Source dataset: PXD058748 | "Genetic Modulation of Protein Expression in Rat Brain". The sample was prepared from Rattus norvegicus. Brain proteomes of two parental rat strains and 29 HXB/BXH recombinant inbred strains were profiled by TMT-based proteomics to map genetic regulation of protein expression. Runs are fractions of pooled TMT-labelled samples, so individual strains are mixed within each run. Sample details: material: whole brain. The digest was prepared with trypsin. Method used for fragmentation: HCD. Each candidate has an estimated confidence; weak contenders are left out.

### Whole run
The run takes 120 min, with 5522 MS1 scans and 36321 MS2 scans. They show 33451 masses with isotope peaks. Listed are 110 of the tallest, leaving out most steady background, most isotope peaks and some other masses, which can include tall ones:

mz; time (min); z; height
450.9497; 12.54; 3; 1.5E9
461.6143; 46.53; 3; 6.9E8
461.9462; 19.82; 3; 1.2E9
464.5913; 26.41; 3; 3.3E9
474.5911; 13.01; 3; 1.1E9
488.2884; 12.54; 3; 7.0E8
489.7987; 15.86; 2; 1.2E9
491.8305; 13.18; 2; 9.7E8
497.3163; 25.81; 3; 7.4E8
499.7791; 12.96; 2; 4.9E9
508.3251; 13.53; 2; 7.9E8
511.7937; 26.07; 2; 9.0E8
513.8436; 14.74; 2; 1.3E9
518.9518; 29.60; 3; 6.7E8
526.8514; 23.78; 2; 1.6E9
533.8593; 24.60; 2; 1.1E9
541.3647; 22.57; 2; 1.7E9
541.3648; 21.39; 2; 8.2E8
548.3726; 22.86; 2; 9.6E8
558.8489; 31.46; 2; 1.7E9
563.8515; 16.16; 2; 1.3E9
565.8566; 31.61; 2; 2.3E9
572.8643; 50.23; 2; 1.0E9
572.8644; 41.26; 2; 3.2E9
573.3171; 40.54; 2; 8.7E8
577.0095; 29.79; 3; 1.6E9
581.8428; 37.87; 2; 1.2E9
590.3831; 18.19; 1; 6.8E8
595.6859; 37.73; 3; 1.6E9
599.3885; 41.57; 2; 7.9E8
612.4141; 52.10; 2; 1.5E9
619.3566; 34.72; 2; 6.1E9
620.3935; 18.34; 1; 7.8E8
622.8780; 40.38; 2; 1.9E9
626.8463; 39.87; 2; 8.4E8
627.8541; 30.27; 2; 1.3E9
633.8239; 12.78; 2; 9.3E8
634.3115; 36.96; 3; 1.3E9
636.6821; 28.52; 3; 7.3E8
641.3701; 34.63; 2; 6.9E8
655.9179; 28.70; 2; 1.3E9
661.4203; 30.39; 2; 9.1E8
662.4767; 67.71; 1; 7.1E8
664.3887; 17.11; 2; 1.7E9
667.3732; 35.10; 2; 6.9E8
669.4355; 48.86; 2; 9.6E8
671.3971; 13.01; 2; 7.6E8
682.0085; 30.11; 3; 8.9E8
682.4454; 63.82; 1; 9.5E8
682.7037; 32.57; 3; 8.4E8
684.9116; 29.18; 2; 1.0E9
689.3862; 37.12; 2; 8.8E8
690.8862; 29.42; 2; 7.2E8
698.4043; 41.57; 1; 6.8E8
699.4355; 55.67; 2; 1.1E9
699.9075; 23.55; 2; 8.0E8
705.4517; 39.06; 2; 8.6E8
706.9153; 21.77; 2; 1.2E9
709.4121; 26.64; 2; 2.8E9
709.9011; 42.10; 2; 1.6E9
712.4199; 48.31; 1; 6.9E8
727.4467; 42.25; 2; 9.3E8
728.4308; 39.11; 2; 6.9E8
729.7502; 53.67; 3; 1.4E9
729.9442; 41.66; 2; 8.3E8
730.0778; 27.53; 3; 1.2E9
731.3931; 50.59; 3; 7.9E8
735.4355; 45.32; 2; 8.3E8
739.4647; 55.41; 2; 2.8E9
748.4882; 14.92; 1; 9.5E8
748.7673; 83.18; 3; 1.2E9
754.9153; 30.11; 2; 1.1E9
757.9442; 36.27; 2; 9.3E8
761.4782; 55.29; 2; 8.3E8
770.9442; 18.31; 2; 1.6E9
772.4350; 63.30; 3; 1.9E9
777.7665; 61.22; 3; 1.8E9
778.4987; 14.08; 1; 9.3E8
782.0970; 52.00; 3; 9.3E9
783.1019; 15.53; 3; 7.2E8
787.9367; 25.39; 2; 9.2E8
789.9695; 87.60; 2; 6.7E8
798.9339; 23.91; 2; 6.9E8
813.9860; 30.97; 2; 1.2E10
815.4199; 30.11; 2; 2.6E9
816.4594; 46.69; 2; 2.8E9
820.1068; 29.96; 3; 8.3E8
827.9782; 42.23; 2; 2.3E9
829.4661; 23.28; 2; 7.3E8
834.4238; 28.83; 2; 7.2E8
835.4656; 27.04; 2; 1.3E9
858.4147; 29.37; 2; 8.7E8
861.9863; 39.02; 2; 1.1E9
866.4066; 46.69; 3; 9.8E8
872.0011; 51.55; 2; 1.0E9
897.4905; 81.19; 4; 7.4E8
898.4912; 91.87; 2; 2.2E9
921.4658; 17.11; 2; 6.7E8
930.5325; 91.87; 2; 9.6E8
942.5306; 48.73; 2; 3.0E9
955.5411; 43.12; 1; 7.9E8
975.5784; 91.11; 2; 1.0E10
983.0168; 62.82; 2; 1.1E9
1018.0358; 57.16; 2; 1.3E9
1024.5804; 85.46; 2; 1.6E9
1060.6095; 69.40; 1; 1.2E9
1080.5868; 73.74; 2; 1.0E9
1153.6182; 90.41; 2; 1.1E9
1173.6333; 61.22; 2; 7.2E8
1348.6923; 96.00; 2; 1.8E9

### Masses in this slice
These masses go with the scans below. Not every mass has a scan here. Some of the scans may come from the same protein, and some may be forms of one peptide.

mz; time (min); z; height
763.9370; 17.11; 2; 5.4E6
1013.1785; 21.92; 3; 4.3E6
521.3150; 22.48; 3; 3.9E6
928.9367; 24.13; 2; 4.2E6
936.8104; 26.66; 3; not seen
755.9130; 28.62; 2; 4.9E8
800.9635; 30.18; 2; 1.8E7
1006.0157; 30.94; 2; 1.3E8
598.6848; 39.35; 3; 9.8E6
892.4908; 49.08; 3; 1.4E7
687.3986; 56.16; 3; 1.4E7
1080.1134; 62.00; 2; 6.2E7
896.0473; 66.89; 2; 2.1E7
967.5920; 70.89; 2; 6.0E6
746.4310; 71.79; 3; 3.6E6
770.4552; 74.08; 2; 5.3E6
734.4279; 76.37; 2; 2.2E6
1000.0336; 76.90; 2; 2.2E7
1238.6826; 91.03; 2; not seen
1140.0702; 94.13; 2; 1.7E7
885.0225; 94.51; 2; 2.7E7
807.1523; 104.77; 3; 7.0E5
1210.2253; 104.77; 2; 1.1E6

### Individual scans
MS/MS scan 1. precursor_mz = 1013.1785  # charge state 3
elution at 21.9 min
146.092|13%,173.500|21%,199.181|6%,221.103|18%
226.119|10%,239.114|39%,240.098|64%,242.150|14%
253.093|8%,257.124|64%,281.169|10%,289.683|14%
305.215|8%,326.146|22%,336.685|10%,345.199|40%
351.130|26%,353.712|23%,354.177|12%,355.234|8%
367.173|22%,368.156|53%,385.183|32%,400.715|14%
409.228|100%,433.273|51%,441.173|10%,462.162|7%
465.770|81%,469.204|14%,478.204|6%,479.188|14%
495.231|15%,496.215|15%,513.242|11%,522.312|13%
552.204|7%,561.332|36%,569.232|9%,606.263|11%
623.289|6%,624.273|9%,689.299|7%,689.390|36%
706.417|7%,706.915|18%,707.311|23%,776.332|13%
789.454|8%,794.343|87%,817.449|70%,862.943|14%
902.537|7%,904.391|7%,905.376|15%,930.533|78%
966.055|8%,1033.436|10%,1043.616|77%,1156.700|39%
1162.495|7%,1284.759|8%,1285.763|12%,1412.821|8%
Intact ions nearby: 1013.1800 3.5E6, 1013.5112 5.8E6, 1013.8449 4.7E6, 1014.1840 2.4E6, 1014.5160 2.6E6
Suggested sequence: (+304.21)-QQQQLLIQQQQQQQQPQQNHM(+15.99)S (prob. 0.90)
Source protein: Protein lin-7 homolog (Lin7a, M0R7K1)
Labelled peaks: 305.22 -> cleaved tag; 326.15 -> y3-CH4SO; 354.18 -> internal QQP; 355.23 -> internal QLL; 385.18 -> internal QQQ; 433.27 -> b1; 513.24 -> internal QQQQ; 561.33 -> b2; 689.39 -> b3; 789.45 -> a4; 817.45 -> b4; 902.54 -> a5; 930.53 -> b5; 1043.62 -> b6; 1156.70 -> b7; 1284.76 -> b8; 1285.76 -> b8 isotope; 1412.82 -> b9

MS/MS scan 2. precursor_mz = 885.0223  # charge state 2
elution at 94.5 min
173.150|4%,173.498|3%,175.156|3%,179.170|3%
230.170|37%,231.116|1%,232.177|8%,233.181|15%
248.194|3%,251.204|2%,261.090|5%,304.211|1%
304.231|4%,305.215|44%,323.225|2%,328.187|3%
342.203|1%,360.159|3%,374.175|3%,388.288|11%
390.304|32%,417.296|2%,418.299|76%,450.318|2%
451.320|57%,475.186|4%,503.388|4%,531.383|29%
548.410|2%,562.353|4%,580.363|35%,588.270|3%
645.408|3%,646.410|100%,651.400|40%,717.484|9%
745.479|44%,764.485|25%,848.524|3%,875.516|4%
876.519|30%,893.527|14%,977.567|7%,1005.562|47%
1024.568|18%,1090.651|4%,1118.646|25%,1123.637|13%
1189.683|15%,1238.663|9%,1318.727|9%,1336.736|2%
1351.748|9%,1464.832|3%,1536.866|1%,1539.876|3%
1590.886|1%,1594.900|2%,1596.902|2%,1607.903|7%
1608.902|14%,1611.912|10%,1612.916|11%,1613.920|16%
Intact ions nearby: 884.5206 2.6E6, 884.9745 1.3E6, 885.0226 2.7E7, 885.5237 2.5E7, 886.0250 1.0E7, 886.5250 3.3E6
Suggested sequence: (+304.21)-LLDVMELAEK(+304.21) (prob. 0.99)
Source protein: Dystonin (Dst, A0ABK0LDQ5)
Labelled peaks: 231.12 -> internal VM; 261.09 -> internal ME; 305.22 -> cleaved tag; 328.19 -> internal LDV; 360.16 -> internal VME; 374.18 -> internal MEL; 390.30 -> a1; 418.30 -> b1; 451.32 -> y1; 475.19 -> internal DVME; 503.39 -> a2; 531.38 -> b2; 562.35 -> y2-H2O; 580.36 -> y2; 646.41 -> b3; 651.40 -> y3; 717.48 -> a4; 745.48 -> b4; 764.49 -> y4; 848.52 -> a5; 875.52 -> y5-H2O; 876.52 -> b5; 893.53 -> y5; 977.57 -> a6; 1005.56 -> b6; 1024.57 -> y6; 1090.65 -> a7; 1118.65 -> b7; 1123.64 -> y7; 1189.68 -> b8; 1238.66 -> y8; 1318.73 -> b9; 1351.75 -> y9

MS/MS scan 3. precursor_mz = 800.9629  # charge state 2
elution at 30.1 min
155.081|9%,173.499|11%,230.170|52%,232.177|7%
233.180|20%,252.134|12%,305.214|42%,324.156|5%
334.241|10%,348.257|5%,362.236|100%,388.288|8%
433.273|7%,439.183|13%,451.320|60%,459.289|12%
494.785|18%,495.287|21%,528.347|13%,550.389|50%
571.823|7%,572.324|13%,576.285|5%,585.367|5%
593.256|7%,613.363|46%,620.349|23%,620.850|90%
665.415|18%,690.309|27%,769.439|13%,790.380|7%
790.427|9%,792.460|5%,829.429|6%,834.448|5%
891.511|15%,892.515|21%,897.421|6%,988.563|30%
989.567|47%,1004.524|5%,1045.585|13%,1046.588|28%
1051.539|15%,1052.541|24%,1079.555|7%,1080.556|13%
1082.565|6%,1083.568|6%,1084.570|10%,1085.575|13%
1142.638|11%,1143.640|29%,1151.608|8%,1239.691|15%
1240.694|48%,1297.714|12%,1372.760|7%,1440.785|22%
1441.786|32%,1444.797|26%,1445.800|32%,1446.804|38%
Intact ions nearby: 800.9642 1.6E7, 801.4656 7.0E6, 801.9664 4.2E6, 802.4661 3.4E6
Suggested sequence: (+304.21)-GPPGPPEDVK(+304.21) (prob. 0.99)
Source protein: Contactin-6 (Cntn6, P97528)
Labelled peaks: 252.13 -> internal PPG; 305.21 -> cleaved tag; 324.16 -> internal PPE; 334.24 -> a1; 362.24 -> b1; 439.18 -> internal PPED; 451.32 -> y1; 459.29 -> b2; 494.79 -> y6++; 495.29 -> y6++ isotope; 528.35 -> a3; 550.39 -> y2; 571.82 -> y8++; 585.37 -> a4; 593.26 -> internal PGPPED; 613.36 -> b4; 620.35 -> y9++; 665.42 -> y3; 891.51 -> y5; 988.56 -> y6; 1045.59 -> y7; 1051.54 -> b8; 1142.64 -> y8; 1239.69 -> y9

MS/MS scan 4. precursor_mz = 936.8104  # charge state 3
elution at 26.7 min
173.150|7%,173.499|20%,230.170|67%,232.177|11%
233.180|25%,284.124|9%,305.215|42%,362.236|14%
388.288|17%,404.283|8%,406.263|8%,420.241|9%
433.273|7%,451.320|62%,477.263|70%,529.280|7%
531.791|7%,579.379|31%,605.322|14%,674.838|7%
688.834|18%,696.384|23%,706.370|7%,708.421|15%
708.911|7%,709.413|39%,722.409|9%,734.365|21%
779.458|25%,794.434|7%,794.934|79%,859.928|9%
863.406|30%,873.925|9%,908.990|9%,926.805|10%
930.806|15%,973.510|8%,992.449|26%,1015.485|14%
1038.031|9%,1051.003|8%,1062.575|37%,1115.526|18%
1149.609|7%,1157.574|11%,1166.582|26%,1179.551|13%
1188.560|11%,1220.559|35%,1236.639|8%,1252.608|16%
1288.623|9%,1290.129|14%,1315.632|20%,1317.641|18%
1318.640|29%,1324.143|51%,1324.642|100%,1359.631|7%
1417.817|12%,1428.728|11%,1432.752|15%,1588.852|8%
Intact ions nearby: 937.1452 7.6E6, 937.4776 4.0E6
Suggested sequence: (+304.21)-GDQEEELDRPVSSPGEAEQK(+304.21) (prob. 0.99)
Source protein: Zinc finger ZZ-type and EF-hand domain containing 1 (Zzef1, D3ZG78)
Labelled peaks: 284.12 -> internal PGE; 305.22 -> cleaved tag; 362.24 -> b1; 451.32 -> y1; 477.26 -> b2; 531.79 -> y7++; 579.38 -> y2; 605.32 -> b3; 688.83 -> b9++; 706.37 -> a4; 708.42 -> y3; 734.37 -> b4; 779.46 -> y4; 794.93 -> y12++; 863.41 -> b5; 873.93 -> b13++; 908.99 -> y14++; 930.81 -> prec-H2O+++; 973.51 -> y15++; 992.45 -> b6; 1015.49 -> b16++; 1038.03 -> y16++; 1051.00 -> b17++; 1062.58 -> y7; 1115.53 -> b18++; 1149.61 -> y8; 1157.57 -> y18-H2O++; 1166.58 -> y18++; 1179.55 -> b19++; 1220.56 -> b8; 1236.64 -> y9; 1359.63 -> b9-NH3; 1432.75 -> y11; 1588.85 -> y12

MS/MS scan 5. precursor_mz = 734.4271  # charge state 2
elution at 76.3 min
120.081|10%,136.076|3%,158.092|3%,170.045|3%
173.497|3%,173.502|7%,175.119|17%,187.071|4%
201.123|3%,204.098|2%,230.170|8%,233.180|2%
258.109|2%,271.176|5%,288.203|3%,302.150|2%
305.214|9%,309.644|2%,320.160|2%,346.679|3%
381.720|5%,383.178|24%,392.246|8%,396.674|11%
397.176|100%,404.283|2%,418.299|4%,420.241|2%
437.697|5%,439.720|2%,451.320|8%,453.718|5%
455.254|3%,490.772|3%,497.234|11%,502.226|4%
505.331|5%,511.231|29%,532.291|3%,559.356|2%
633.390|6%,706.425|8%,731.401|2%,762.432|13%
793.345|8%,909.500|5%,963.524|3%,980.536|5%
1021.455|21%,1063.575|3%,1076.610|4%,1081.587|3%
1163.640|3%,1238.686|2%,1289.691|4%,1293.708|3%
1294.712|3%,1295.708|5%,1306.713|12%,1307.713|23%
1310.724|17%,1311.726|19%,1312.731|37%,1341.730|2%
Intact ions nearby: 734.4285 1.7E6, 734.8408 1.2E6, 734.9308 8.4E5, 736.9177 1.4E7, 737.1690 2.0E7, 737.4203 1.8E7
Suggested sequence: (+304.21)-SLQEFATVLR (prob. 0.99)
Source protein: Rho GTPase-activating protein 26 (Arhgap26, A0A8I6APL5)
Labelled peaks: 120.08 -> F immonium; 158.09 -> y1-NH3; 175.12 -> y1; 271.18 -> y2-NH3; 288.20 -> y2; 305.21 -> cleaved tag; 392.25 -> b1; 505.33 -> b2; 559.36 -> y5; 633.39 -> b3; 706.43 -> y6; 762.43 -> b4; 909.50 -> b5; 963.52 -> y8; 980.54 -> b6; 1063.58 -> b7-H2O; 1076.61 -> y9; 1081.59 -> b7

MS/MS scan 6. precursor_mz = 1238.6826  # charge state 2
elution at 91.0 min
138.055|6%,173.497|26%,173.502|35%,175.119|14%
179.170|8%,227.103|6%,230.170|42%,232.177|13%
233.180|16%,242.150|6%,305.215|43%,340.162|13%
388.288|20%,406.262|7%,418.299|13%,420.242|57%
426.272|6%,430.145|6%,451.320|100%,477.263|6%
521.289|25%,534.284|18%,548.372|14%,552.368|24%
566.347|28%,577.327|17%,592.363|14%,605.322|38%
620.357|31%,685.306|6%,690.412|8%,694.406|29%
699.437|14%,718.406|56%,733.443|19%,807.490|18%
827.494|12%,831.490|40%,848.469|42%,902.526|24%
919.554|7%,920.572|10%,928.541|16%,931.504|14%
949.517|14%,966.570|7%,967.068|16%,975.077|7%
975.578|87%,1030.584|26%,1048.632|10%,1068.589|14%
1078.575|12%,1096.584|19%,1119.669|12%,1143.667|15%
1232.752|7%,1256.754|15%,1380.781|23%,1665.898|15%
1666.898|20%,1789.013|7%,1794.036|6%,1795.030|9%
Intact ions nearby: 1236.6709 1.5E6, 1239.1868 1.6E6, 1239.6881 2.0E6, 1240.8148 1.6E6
Suggested sequence: (+304.21)-DTVLDTFPNQLTQFTK(+304.21) (prob. 0.99)
Source protein: Phospholipase A2 (Pla2g4e, A0A8I6AKA4)
Labelled peaks: 305.22 -> cleaved tag; 340.16 -> internal PNQ; 420.24 -> b1; 451.32 -> y1; 521.29 -> b2; 552.37 -> y2; 592.36 -> a3; 620.36 -> b3; 699.44 -> y3; 733.44 -> b4; 827.49 -> y4; 848.47 -> b5; 928.54 -> y5; 931.50 -> b6-H2O; 949.52 -> b6; 1068.59 -> a7; 1078.58 -> b7-H2O; 1096.58 -> b7; 1380.78 -> y9

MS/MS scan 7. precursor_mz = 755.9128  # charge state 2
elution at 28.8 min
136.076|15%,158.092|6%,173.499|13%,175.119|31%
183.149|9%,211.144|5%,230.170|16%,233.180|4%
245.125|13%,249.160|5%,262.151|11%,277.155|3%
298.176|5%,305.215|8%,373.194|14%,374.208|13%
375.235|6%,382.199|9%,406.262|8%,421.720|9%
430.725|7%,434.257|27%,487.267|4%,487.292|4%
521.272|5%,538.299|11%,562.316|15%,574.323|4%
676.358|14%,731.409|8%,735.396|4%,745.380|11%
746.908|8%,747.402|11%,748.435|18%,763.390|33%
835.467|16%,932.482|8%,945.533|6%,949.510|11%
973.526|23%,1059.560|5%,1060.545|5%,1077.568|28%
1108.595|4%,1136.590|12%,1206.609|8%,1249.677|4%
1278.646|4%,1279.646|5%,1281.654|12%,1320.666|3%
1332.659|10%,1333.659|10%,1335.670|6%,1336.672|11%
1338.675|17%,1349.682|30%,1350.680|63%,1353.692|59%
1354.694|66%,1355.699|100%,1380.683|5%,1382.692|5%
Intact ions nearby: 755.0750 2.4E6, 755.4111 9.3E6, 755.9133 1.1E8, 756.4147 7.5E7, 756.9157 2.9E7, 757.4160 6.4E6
Suggested sequence: (+304.21)-EQNSPIYISR (prob. 0.99)
Source protein: Protein lin-7 homolog (Lin7a, M0R7K1) (or a close relative)
Labelled peaks: 136.08 -> Y immonium; 158.09 -> y1-NH3; 175.12 -> y1; 245.13 -> y2-NH3; 262.15 -> y2; 298.18 -> internal SPI; 305.22 -> cleaved tag; 374.21 -> internal PIY; 375.24 -> y3; 406.26 -> a1; 434.26 -> b1; 487.29 -> internal PIYI; 521.27 -> y4-NH3; 538.30 -> y4; 562.32 -> b2; 574.32 -> internal PIYIS; 676.36 -> b3; 731.41 -> y6-NH3; 735.40 -> a4; 745.38 -> b4-H2O; 746.91 -> prec-H2O++; 747.40 -> prec-NH3++; 748.44 -> y6; 763.39 -> b4; 835.47 -> y7; 932.48 -> y8-NH3; 945.53 -> a6; 949.51 -> y8; 973.53 -> b6; 1059.56 -> y9-H2O; 1060.55 -> y9-NH3; 1077.57 -> y9; 1108.60 -> a7; 1136.59 -> b7; 1249.68 -> b8

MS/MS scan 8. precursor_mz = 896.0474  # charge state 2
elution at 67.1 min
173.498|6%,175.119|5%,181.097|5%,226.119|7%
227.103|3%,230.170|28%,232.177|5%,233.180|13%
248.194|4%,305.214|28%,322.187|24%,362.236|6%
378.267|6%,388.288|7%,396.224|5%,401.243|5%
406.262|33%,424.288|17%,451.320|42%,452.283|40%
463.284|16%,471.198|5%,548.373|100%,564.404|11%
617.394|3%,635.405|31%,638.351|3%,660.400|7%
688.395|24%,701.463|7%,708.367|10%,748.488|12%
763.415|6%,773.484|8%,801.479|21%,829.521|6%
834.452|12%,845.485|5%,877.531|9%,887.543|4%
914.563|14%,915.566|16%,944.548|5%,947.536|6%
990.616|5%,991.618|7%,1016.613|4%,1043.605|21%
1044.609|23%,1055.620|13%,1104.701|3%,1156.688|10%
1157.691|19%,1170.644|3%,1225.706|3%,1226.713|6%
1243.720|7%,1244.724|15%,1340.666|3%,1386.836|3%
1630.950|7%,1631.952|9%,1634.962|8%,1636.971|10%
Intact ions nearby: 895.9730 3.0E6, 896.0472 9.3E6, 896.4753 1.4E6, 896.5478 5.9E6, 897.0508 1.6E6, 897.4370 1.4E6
Suggested sequence: (+304.21)-TGPQLLELSPK(+304.21) (prob. 0.99)
Source protein: Dystonin (Dst, A0ABK0LDQ5)
Labelled peaks: 226.12 -> internal PQ; 305.21 -> cleaved tag; 378.27 -> a1; 396.22 -> internal GPQL; 406.26 -> b1; 451.32 -> y1; 463.28 -> b2; 548.37 -> y2; 617.39 -> y3-H2O; 635.41 -> y3; 660.40 -> a4; 688.40 -> b4; 748.49 -> y4; 773.48 -> a5; 801.48 -> b5; 877.53 -> y5; 914.56 -> b6; 915.57 -> b6 isotope; 990.62 -> y6; 1043.61 -> b7; 1044.61 -> b7 isotope; 1156.69 -> b8; 1225.71 -> b9-H2O; 1243.72 -> b9

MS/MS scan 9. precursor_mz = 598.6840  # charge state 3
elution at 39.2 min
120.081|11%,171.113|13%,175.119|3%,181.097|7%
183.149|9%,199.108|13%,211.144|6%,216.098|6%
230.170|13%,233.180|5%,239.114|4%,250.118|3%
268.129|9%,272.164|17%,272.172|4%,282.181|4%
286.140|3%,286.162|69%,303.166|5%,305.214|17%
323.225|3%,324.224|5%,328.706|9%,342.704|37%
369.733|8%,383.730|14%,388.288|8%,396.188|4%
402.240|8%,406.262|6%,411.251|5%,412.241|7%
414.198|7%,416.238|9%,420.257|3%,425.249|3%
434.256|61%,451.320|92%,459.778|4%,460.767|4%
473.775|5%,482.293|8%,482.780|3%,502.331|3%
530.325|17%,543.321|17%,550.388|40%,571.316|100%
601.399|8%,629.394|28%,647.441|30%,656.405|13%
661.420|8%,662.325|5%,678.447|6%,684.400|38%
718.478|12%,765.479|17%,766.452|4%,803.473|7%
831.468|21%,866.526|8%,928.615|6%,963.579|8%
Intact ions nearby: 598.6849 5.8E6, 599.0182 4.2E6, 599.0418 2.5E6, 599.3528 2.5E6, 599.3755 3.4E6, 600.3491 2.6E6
Suggested sequence: (+304.21)-EHLFPTSQVK(+304.21) (prob. 0.99)
Source protein: Short-chain specific acyl-CoA dehydrogenase, mitochondrial (Acads, P15651)
Labelled peaks: 120.08 -> F immonium; 171.11 -> internal PT-CO; 181.10 -> internal PT-H2O; 199.11 -> internal PT; 216.10 -> internal SQ; 268.13 -> internal PTS-H2O; 286.14 -> internal PTS; 286.16 -> b2++; 305.21 -> cleaved tag; 342.70 -> b3++; 406.26 -> a1; 414.20 -> internal PTSQ; 416.24 -> b4++; 434.26 -> b1; 451.32 -> y1; 473.78 -> y6-NH3++; 482.29 -> y6++; 543.32 -> a2; 550.39 -> y2; 571.32 -> b2; 656.41 -> a3; 661.42 -> y3-NH3; 678.45 -> y3; 684.40 -> b3; 765.48 -> y4; 803.47 -> a4; 831.47 -> b4; 866.53 -> y5; 963.58 -> y6

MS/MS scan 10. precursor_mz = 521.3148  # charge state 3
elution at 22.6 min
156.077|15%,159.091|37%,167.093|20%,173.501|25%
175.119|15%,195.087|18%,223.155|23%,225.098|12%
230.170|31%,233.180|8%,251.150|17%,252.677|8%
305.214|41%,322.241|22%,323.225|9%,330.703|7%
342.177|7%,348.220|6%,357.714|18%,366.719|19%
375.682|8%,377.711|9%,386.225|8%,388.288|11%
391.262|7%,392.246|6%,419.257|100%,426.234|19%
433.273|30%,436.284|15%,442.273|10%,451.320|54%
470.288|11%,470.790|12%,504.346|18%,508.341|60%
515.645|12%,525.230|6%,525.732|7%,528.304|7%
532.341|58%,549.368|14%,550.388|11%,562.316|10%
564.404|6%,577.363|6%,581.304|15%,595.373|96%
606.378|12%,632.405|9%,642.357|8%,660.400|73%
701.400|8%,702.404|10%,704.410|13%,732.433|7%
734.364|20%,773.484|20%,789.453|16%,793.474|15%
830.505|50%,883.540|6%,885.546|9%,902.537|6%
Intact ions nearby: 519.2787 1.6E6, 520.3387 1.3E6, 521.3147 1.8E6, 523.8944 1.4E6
Suggested sequence: (+304.21)-NIQLGHSGK(+304.21) (prob. 0.99)
Source protein: Contactin-6 (Cntn6, P97528)
Labelled peaks: 167.09 -> internal GH-CO; 195.09 -> internal GH; 225.10 -> internal HS; 305.21 -> cleaved tag; 357.71 -> y4-H2O++; 366.72 -> y4++; 386.23 -> y5-H2O++; 391.26 -> a1; 419.26 -> b1; 451.32 -> y1; 504.35 -> a2; 508.34 -> y2; 532.34 -> b2; 577.36 -> y3-H2O; 595.37 -> y3; 632.41 -> a3; 660.40 -> b3; 732.43 -> y4; 773.48 -> b4; 789.45 -> y5; 830.51 -> b5; 902.54 -> y6

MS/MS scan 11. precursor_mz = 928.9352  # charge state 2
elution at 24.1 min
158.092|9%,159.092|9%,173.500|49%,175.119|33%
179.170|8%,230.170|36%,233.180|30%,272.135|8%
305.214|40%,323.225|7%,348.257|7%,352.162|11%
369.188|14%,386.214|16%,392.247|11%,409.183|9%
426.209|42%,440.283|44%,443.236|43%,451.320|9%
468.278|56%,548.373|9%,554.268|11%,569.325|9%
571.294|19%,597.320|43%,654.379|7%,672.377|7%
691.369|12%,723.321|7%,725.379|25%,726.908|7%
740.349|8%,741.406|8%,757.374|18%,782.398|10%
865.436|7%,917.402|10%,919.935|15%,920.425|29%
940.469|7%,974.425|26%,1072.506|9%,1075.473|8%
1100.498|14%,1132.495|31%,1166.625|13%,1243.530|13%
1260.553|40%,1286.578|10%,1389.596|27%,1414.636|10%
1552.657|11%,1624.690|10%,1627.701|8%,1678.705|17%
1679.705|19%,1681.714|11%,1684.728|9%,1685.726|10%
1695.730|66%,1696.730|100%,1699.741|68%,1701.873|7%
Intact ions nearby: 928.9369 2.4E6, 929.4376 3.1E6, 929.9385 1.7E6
Suggested sequence: (+304.21)-YEQGTGC(+57.02)WQGPNR (prob. 0.99)
Source protein: Glucosidase 2 subunit beta (Prkcsh, F7EM53)
Labelled peaks: 158.09 -> y1-NH3; 159.09 -> W immonium; 175.12 -> y1; 272.14 -> y2-NH3; 305.21 -> cleaved tag; 369.19 -> y3-NH3; 386.21 -> y3; 426.21 -> y4-NH3; 440.28 -> a1; 443.24 -> y4; 468.28 -> b1; 554.27 -> y5-NH3; 569.33 -> a2; 571.29 -> y5; 597.32 -> b2; 725.38 -> b3; 740.35 -> y6-NH3; 757.37 -> y6; 782.40 -> b4; 865.44 -> b5-H2O; 917.40 -> y7; 919.94 -> prec-H2O++; 920.43 -> prec-NH3++; 940.47 -> b6; 974.43 -> y8; 1072.51 -> a7; 1075.47 -> y9; 1100.50 -> b7; 1132.50 -> y10; 1243.53 -> y11-NH3; 1260.55 -> y11; 1286.58 -> b8; 1389.60 -> y12; 1414.64 -> b9

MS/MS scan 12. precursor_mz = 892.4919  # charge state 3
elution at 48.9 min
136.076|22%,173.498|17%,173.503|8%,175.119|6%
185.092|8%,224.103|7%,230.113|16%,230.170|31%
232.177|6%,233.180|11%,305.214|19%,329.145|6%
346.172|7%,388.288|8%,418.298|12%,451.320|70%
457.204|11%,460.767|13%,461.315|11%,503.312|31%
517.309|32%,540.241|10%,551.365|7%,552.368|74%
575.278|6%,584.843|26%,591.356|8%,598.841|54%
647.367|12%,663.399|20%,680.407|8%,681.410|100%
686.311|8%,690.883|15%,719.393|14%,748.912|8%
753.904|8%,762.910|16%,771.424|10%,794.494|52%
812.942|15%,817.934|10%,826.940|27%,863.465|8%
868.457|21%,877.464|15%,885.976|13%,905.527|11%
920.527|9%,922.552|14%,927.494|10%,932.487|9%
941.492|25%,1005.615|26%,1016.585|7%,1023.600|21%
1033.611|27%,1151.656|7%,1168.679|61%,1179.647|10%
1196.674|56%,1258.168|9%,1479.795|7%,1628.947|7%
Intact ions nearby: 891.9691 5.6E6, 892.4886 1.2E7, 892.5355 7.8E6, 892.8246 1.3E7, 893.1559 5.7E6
Suggested sequence: (+304.21)-RFPASGLYPSGSQTQIETK(+304.21) (prob. 0.99)
Source protein: Dystonin (Dst, A0ABK0LDQ5)
Labelled peaks: 136.08 -> Y immonium; 185.09 -> internal PS; 230.11 -> internal QT; 305.21 -> cleaved tag; 329.15 -> internal PSGS; 451.32 -> y1; 457.20 -> internal PSGSQ; 460.77 -> b6++; 461.32 -> b1; 517.31 -> b7++; 552.37 -> y2; 591.36 -> b2-NH3; 598.84 -> b8++; 647.37 -> b9++; 663.40 -> y3-H2O; 681.41 -> y3; 690.88 -> b10++; 719.39 -> b11++; 753.90 -> b12-H2O++; 762.91 -> b12++; 794.49 -> y4; 817.93 -> b13-H2O++; 826.94 -> b13++; 868.46 -> b14-H2O++; 877.46 -> b14++; 905.53 -> y5-NH3; 920.53 -> b6; 922.55 -> y5; 932.49 -> b15-H2O++; 941.49 -> b15++; 1005.62 -> a7; 1016.59 -> b7-NH3; 1023.60 -> y6; 1033.61 -> b7; 1151.66 -> y7; 1168.68 -> a8; 1179.65 -> b8-NH3; 1196.67 -> b8; 1479.80 -> y11

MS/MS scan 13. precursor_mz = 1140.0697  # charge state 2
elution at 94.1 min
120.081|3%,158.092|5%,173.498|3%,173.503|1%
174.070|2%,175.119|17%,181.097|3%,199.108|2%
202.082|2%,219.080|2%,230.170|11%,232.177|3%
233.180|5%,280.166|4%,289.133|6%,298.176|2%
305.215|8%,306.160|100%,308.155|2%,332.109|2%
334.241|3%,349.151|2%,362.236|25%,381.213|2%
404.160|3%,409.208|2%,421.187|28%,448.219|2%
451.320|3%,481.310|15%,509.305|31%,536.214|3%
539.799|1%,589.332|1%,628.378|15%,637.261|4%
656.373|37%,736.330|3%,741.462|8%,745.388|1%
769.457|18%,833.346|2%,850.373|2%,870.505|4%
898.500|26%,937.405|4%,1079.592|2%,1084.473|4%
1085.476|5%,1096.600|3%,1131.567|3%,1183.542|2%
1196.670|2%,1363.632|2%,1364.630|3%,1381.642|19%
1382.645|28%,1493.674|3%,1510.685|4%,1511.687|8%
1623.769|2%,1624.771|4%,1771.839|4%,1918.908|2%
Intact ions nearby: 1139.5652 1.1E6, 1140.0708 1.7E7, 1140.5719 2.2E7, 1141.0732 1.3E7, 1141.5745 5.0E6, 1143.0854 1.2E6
Suggested sequence: (+304.21)-GFFIEPTVFSNVTDDMR (prob. 0.99)
Source protein: Retinal dehydrogenase 2 (Aldh1a2, Q63639)
Labelled peaks: 120.08 -> F immonium; 158.09 -> y1-NH3; 175.12 -> y1; 181.10 -> internal PT-H2O; 199.11 -> internal PT; 202.08 -> internal SN; 280.17 -> internal PTV-H2O; 289.13 -> y2-NH3; 298.18 -> internal PTV; 305.22 -> cleaved tag; 306.16 -> y2; 332.11 -> internal TDD; 334.24 -> a1; 349.15 -> internal FSN; 362.24 -> b1; 404.16 -> y3-NH3; 421.19 -> y3; 448.22 -> internal VFSN; 481.31 -> a2; 509.31 -> b2; 536.21 -> y4; 628.38 -> a3; 637.26 -> y5; 656.37 -> b3; 736.33 -> y6; 741.46 -> a4; 769.46 -> b4; 833.35 -> y7-NH3; 850.37 -> y7; 870.51 -> a5; 898.50 -> b5; 937.41 -> y8; 1084.47 -> y9; 1085.48 -> y9 isotope; 1096.60 -> b7; 1131.57 -> prec-NH3++; 1183.54 -> y10; 1363.63 -> y12-H2O; 1381.64 -> y12; 1382.65 -> y12 isotope; 1510.69 -> y13; 1623.77 -> y14

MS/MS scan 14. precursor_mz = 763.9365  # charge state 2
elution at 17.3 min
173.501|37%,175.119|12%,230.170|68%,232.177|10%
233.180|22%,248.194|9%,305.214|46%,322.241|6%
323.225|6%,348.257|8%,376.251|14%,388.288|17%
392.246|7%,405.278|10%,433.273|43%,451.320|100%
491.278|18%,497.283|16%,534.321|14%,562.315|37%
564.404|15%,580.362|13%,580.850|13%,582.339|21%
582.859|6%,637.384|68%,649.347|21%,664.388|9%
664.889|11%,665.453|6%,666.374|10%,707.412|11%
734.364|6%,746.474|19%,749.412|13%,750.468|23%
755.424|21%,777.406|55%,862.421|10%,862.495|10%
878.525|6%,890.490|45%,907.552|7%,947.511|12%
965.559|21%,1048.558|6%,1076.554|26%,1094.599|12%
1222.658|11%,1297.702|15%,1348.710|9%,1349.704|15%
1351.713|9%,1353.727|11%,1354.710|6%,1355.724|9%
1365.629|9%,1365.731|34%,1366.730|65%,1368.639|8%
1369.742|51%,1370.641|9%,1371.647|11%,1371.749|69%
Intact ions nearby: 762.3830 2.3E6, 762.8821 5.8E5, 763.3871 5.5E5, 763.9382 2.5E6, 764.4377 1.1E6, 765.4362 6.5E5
Suggested sequence: (+304.21)-QESQLGEK(+304.21) (prob. 0.99)
Source protein: Centrosomal protein 170 (Cep170, A0A0G2K315)
Labelled peaks: 305.21 -> cleaved tag; 405.28 -> a1; 433.27 -> b1; 451.32 -> y1; 534.32 -> a2; 562.32 -> b2; 580.36 -> y2; 637.38 -> y3; 649.35 -> b3; 749.41 -> a4; 750.47 -> y4; 755.42 -> prec-NH3++; 777.41 -> b4; 862.50 -> a5; 878.53 -> y5; 890.49 -> b5; 947.51 -> b6; 965.56 -> y6; 1048.56 -> a7; 1076.55 -> b7; 1094.60 -> y7

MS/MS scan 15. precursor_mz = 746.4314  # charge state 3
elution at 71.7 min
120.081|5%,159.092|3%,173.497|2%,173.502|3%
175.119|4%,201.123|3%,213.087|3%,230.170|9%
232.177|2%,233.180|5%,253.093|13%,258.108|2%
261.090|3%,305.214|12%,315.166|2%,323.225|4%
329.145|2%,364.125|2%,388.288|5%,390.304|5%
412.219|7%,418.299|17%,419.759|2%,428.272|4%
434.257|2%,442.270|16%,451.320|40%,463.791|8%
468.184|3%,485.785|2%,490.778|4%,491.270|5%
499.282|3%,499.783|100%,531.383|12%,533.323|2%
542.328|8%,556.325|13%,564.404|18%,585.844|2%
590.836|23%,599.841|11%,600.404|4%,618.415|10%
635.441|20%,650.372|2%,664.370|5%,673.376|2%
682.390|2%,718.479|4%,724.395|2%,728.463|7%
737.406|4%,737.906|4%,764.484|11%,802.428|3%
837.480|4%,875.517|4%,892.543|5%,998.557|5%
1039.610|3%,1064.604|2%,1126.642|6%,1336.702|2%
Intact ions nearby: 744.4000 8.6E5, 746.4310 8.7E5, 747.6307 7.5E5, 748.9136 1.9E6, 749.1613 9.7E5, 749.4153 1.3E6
Suggested sequence: (+304.21)-LLSQHDISFQEALK(+304.21) (prob. 0.99)
Source protein: 2',5'-phosphodiesterase 12 (Pde12, Q6AXQ5)
Labelled peaks: 120.08 -> F immonium; 201.12 -> internal LS; 253.09 -> internal HD; 258.11 -> internal QE; 305.21 -> cleaved tag; 329.15 -> internal QEA; 390.30 -> a1; 418.30 -> b1; 442.27 -> b5++; 451.32 -> y1; 468.18 -> internal SQHD; 490.78 -> b6-H2O++; 491.27 -> b6-NH3++; 499.78 -> b6++; 531.38 -> b2; 556.33 -> b7++; 564.40 -> y2; 590.84 -> b8-H2O++; 599.84 -> b8++; 600.40 -> b3-H2O; 618.42 -> b3; 635.44 -> y3; 664.37 -> b9-H2O++; 673.38 -> b9++; 728.46 -> b4-H2O; 737.41 -> b10++; 737.91 -> b10++ isotope; 764.48 -> y4; 875.52 -> y5-NH3; 892.54 -> y5; 998.56 -> b6; 1039.61 -> y6; 1126.64 -> y7

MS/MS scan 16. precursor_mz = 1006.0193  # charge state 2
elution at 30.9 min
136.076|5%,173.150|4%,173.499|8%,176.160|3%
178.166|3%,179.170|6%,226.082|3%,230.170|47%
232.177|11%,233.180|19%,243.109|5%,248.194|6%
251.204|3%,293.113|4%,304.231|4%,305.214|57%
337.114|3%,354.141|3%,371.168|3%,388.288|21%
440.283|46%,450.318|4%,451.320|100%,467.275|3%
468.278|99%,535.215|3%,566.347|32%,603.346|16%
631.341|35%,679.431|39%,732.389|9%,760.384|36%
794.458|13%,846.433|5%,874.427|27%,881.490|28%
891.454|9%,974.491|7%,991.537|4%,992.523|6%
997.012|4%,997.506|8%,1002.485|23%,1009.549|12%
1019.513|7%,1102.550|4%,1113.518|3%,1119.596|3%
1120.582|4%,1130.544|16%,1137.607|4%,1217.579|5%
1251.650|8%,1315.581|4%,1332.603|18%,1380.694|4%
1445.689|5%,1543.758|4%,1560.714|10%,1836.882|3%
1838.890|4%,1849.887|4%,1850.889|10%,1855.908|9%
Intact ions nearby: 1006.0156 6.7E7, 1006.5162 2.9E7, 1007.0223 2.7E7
Suggested sequence: (+304.21)-YYENQQSDLDK(+304.21) (prob. 0.99)
Source protein: Malic enzyme (Me3, A0A0G2K4C6)
Labelled peaks: 136.08 -> Y immonium; 243.11 -> internal NQ; 293.11 -> internal YE; 305.21 -> cleaved tag; 371.17 -> internal NQQ; 440.28 -> a1; 451.32 -> y1; 468.28 -> b1; 535.22 -> internal YENQ; 566.35 -> y2; 603.35 -> a2; 631.34 -> b2; 679.43 -> y3; 732.39 -> a3; 760.38 -> b3; 794.46 -> y4; 846.43 -> a4; 874.43 -> b4; 881.49 -> y5; 974.49 -> a5; 991.54 -> y6-H2O; 992.52 -> y6-NH3; 997.01 -> prec-H2O++; 997.51 -> prec-NH3++; 1002.49 -> b5; 1009.55 -> y6; 1102.55 -> a6; 1113.52 -> b6-NH3; 1119.60 -> y7-H2O; 1120.58 -> y7-NH3; 1130.54 -> b6; 1137.61 -> y7; 1217.58 -> b7; 1251.65 -> y8; 1315.58 -> b8-NH3; 1332.60 -> b8; 1380.69 -> y9; 1445.69 -> b9; 1543.76 -> y10; 1560.71 -> b10

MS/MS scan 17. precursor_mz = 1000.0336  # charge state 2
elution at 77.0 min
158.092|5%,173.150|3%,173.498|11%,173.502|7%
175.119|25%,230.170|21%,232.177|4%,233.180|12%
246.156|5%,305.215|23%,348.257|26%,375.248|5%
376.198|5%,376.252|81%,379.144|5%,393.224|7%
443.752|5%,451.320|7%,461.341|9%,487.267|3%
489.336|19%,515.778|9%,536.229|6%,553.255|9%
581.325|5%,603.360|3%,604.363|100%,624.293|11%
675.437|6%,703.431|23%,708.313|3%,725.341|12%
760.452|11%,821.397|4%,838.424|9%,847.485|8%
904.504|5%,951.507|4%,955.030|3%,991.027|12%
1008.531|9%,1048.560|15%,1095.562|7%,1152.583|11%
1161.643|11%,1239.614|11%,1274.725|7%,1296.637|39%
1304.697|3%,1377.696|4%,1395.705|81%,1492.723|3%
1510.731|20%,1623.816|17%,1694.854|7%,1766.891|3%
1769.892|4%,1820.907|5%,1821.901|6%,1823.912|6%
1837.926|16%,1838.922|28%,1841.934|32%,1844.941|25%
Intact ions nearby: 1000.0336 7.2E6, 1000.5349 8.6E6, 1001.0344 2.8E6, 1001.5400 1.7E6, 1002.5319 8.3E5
Suggested sequence: (+304.21)-ALDVGSGSGILTAC(+57.02)FAR (prob. 0.99)
Source protein: Protein-L-isoaspartate(D-aspartate) O-methyltransferase (Pcmt1, P22062)
Labelled peaks: 158.09 -> y1-NH3; 175.12 -> y1; 246.16 -> y2; 305.22 -> cleaved tag; 348.26 -> a1; 376.20 -> y3-NH3; 376.25 -> b1; 379.14 -> internal AC(+57.02)F; 393.22 -> y3; 461.34 -> a2; 489.34 -> b2; 536.23 -> y4-NH3; 553.26 -> y4; 604.36 -> b3; 624.29 -> y5; 675.44 -> a4; 703.43 -> b4; 708.31 -> y6-NH3; 725.34 -> y6; 760.45 -> b5; 821.40 -> y7-NH3; 838.42 -> y7; 847.49 -> b6; 904.50 -> b7; 951.51 -> y8; 991.03 -> prec-H2O++; 1008.53 -> y9; 1048.56 -> b9; 1095.56 -> y10; 1152.58 -> y11; 1161.64 -> b10; 1239.61 -> y12; 1274.73 -> b11; 1296.64 -> y13; 1377.70 -> y14-H2O; 1395.71 -> y14; 1492.72 -> y15-H2O; 1510.73 -> y15; 1623.82 -> y16

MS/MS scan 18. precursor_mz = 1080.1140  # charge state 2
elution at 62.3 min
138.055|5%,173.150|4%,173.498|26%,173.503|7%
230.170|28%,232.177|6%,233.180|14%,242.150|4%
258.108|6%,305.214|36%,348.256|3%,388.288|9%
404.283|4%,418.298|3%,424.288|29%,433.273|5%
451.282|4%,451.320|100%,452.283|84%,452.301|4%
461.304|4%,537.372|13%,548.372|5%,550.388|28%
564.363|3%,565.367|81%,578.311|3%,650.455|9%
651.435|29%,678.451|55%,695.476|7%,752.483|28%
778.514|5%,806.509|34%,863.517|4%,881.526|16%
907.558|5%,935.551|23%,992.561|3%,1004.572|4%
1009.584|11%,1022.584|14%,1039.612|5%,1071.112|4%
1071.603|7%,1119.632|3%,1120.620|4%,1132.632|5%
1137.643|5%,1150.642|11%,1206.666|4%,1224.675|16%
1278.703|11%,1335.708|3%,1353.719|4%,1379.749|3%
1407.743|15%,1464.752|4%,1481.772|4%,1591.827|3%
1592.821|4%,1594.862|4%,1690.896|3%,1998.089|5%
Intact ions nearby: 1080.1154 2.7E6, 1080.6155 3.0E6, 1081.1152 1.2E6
Suggested sequence: (+304.21)-FLLQESQQETTVK(+304.21) (prob. 0.99)
Source protein: Dmx-like 2 (Dmxl2, F1M3W5)
Labelled peaks: 242.15 -> internal LQ; 258.11 -> internal QE; 305.21 -> cleaved tag; 424.29 -> a1; 451.32 -> y1; 452.28 -> b1; 537.37 -> a2; 550.39 -> y2; 565.37 -> b2; 650.46 -> a3; 651.44 -> y3; 678.45 -> b3; 752.48 -> y4; 778.51 -> a4; 806.51 -> b4; 863.52 -> y5-H2O; 881.53 -> y5; 907.56 -> a5; 935.55 -> b5; 992.56 -> y6-NH3; 1004.57 -> b6-H2O; 1009.58 -> y6; 1022.58 -> b6; 1071.11 -> prec-H2O++; 1071.60 -> prec-NH3++; 1119.63 -> y7-H2O; 1120.62 -> y7-NH3; 1132.63 -> b7-H2O; 1137.64 -> y7; 1150.64 -> b7; 1206.67 -> y8-H2O; 1224.68 -> y8; 1278.70 -> b8; 1335.71 -> y9-H2O; 1353.72 -> y9; 1379.75 -> a9; 1407.74 -> b9; 1464.75 -> y10-NH3; 1481.77 -> y10; 1591.83 -> b11-H2O; 1592.82 -> b11-NH3; 1594.86 -> y11; 1690.90 -> b12-H2O

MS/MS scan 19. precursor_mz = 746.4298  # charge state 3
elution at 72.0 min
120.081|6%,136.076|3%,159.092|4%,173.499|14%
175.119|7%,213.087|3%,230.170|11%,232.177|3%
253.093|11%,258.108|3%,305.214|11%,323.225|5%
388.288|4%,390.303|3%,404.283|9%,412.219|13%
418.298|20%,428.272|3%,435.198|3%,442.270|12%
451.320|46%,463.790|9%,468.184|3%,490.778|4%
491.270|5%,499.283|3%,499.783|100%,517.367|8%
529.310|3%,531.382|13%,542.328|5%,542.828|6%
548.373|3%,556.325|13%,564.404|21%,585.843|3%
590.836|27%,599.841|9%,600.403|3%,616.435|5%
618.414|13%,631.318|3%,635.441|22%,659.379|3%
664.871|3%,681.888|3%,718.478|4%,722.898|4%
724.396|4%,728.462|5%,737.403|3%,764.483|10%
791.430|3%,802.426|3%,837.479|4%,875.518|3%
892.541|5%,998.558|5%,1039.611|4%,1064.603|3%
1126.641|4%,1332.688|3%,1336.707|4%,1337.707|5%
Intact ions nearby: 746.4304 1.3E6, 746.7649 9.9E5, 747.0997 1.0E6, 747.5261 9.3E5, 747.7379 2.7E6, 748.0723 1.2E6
Same precursor as scan 15 and at about the same time. Recurring here: scan 15's b10++, y1, y2, y3, y4, y5, y6 and y7.
Suggested sequence: (+304.21)-LLSQHDISFQEALK(+304.21) (prob. 0.99)
Source protein: 2',5'-phosphodiesterase 12 (Pde12, Q6AXQ5)
Labelled peaks: 120.08 -> F immonium; 253.09 -> internal HD; 258.11 -> internal QE; 305.21 -> cleaved tag; 390.30 -> a1; 418.30 -> b1; 442.27 -> b5++; 451.32 -> y1; 468.18 -> internal SQHD; 490.78 -> b6-H2O++; 491.27 -> b6-NH3++; 499.78 -> b6++; 531.38 -> b2; 556.33 -> b7++; 564.40 -> y2; 590.84 -> b8-H2O++; 599.84 -> b8++; 600.40 -> b3-H2O; 618.41 -> b3; 635.44 -> y3; 728.46 -> b4-H2O; 737.40 -> b10++; 764.48 -> y4; 875.52 -> y5-NH3; 892.54 -> y5; 998.56 -> b6; 1039.61 -> y6; 1126.64 -> y7

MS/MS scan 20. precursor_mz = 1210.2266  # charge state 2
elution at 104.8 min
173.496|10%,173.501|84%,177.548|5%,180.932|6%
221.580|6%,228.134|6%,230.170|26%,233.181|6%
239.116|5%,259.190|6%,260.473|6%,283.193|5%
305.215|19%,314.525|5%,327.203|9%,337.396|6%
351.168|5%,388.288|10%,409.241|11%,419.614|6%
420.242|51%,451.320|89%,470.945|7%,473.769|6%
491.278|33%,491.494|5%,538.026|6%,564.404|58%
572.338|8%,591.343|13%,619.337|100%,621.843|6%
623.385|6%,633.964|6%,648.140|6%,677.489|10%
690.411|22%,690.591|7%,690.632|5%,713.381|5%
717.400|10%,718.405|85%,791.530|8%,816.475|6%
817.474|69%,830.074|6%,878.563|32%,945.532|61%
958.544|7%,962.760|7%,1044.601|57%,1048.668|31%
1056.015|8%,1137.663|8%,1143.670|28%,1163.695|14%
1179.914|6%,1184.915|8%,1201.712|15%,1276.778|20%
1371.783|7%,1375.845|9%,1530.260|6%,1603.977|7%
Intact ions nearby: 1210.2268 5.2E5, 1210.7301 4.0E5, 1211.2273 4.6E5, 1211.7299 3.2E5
Suggested sequence: (+304.21)-DAQVVQVVLDGLSNILK(+304.21) (prob. 0.99)
Source protein: Karyopherin subunit alpha 4 (Kpna4, F7FQB8)
Labelled peaks: 228.13 -> internal QV; 305.22 -> cleaved tag; 327.20 -> internal QVV; 420.24 -> b1; 451.32 -> y1; 491.28 -> b2; 564.40 -> y2; 591.34 -> a3; 619.34 -> b3; 677.49 -> y3; 690.41 -> a4; 718.41 -> b4; 791.53 -> y4; 817.47 -> b5; 878.56 -> y5; 945.53 -> b6; 1044.60 -> b7; 1048.67 -> y7; 1143.67 -> b8; 1163.70 -> y8; 1201.71 -> prec-NH3++; 1276.78 -> y9; 1371.78 -> b10; 1375.85 -> y10

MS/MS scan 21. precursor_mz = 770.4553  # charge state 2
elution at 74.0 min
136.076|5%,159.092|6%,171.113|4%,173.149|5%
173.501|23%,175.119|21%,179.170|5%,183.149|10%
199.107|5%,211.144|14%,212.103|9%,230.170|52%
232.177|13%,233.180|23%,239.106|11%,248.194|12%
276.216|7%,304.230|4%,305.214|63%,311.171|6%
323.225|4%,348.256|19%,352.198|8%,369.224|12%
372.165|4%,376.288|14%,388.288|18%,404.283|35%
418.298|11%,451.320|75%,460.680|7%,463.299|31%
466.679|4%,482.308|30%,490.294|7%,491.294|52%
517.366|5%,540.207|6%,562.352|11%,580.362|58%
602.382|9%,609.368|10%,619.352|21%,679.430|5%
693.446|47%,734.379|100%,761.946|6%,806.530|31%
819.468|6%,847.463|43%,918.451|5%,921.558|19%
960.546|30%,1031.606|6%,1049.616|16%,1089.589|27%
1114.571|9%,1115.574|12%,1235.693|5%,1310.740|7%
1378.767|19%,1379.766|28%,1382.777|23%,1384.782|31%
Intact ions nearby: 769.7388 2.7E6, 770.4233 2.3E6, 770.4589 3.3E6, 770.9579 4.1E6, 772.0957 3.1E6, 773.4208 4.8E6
Suggested sequence: (+304.21)-WQDILEK(+304.21) (prob. 0.90); alternatively (+304.21)-WQDIIEK(+304.21) (prob. 0.10)
Mass alone cannot separate the I and L versions.
Source protein: Dystonin (Dst, A0ABK0LDQ5)
Labelled peaks (best match): 159.09 -> W immonium; 305.21 -> cleaved tag; 451.32 -> y1; 463.30 -> a1; 491.29 -> b1; 562.35 -> y2-H2O; 580.36 -> y2; 619.35 -> b2; 693.45 -> y3; 734.38 -> b3; 761.95 -> prec-NH3++; 806.53 -> y4; 819.47 -> a4; 847.46 -> b4; 921.56 -> y5; 960.55 -> b5; 1031.61 -> y6-H2O; 1049.62 -> y6; 1089.59 -> b6

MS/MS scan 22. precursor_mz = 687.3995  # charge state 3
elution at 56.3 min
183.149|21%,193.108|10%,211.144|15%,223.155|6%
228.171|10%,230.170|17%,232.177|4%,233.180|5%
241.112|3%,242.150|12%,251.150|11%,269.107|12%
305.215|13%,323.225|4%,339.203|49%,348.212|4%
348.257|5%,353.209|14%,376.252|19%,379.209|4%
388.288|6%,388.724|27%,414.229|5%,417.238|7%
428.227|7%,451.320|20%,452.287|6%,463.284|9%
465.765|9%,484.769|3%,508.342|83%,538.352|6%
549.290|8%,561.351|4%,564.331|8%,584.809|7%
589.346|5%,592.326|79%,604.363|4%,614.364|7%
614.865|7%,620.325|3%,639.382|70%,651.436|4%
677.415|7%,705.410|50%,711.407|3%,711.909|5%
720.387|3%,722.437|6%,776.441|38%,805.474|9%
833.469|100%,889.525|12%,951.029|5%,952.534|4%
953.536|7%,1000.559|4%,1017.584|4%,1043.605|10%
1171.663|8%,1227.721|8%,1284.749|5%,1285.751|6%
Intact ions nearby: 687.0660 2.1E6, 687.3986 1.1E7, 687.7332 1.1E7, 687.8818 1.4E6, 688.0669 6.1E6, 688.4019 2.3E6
Suggested sequence: (+304.21)-ASEIQPLQLHMGK(+304.21) (prob. 0.99)
Source protein: a variant or close relative of Major facilitator superfamily domain-containing protein 6 (Mfsd6, A6INV8)
Labelled peaks: 183.15 -> internal PL-CO; 211.14 -> internal PL; 223.16 -> internal LH-CO; 241.11 -> internal HM-CO; 242.15 -> internal IQ; 251.15 -> internal LH; 269.11 -> internal HM; 305.22 -> cleaved tag; 339.20 -> internal IQP; 348.26 -> a1; 376.25 -> b1; 379.21 -> internal QLH; 388.72 -> y4++; 451.32 -> y1; 452.29 -> internal IQPL; 463.28 -> b2; 508.34 -> y2; 564.33 -> a3; 589.35 -> internal PLQLH; 592.33 -> b3; 614.36 -> y8++; 614.87 -> y8++ isotope; 639.38 -> y3; 677.42 -> a4; 705.41 -> b4; 711.41 -> b10++; 711.91 -> b10++ isotope; 720.39 -> internal PLQLHM; 776.44 -> y4; 805.47 -> a5; 833.47 -> b5; 889.53 -> y5; 1000.56 -> y6-NH3; 1017.58 -> y6; 1043.61 -> b7; 1171.66 -> b8; 1227.72 -> y8; 1284.75 -> b9; 1285.75 -> b9 isotope

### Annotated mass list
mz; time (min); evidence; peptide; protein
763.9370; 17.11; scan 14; (+304.21)-QESQLGEK(+304.21); Cep170
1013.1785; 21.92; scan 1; (+304.21)-QQQQLLIQQQQQQQQPQQNHM(+15.99)S; Lin7a
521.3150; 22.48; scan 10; (+304.21)-NIQLGHSGK(+304.21); Cntn6
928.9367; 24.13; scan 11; (+304.21)-YEQGTGC(+57.02)WQGPNR; Prkcsh
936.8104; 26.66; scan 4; (+304.21)-GDQEEELDRPVSSPGEAEQK(+304.21); Zzef1
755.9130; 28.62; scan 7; (+304.21)-EQNSPIYISR; Lin7a (or a close relative)
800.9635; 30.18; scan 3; (+304.21)-GPPGPPEDVK(+304.21); Cntn6
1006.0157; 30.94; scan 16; (+304.21)-YYENQQSDLDK(+304.21); Me3
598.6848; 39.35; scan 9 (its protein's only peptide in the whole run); (+304.21)-EHLFPTSQVK(+304.21); Acads (rests on one peptide)
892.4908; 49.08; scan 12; (+304.21)-RFPASGLYPSGSQTQIETK(+304.21); Dst
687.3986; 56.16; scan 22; (+304.21)-ASEIQPLQLHMGK(+304.21); a variant or close relative of Mfsd6
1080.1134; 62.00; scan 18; (+304.21)-FLLQESQQETTVK(+304.21); Dmxl2
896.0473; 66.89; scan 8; (+304.21)-TGPQLLELSPK(+304.21); Dst
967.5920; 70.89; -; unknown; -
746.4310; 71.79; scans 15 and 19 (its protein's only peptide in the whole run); (+304.21)-LLSQHDISFQEALK(+304.21); Pde12 (rests on one peptide)
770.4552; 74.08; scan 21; (+304.21)-WQDILEK(+304.21); Dst
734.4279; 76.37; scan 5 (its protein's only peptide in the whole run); (+304.21)-SLQEFATVLR; Arhgap26 (rests on one peptide)
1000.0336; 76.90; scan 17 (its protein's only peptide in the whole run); (+304.21)-ALDVGSGSGILTAC(+57.02)FAR; Pcmt1 (rests on one peptide)
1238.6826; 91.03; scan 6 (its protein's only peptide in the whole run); (+304.21)-DTVLDTFPNQLTQFTK(+304.21); Pla2g4e (rests on one peptide)
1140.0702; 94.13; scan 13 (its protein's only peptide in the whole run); (+304.21)-GFFIEPTVFSNVTDDMR; Aldh1a2 (rests on one peptide)
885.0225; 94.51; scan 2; (+304.21)-LLDVMELAEK(+304.21); Dst
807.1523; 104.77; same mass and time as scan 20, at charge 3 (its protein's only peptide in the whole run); (+304.21)-DAQVVQVVLDGLSNILK(+304.21); Kpna4 (rests on one peptide)
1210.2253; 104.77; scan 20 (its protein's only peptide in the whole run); (+304.21)-DAQVVQVVLDGLSNILK(+304.21); Kpna4 (rests on one peptide)

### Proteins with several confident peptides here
- Scans 1 and 7: 2 peptides of Protein lin-7 homolog (Lin7a, M0R7K1). These scans cover residues 127-136 and 210-231 of its 231 residues. 1 of the peptides could also come from a close relative.
- Scans 2, 8, 12 and 21: 4 peptides of Dystonin (Dst, A0ABK0LDQ5). These scans cover residues 6094-6104, 6247-6256, 6561-6567 and 7217-7235 of its 7678 residues.
- Scans 3 and 10: 2 peptides of Contactin-6 (Cntn6, P97528). These scans cover residues 566-574 and 596-605 of its 1028 residues.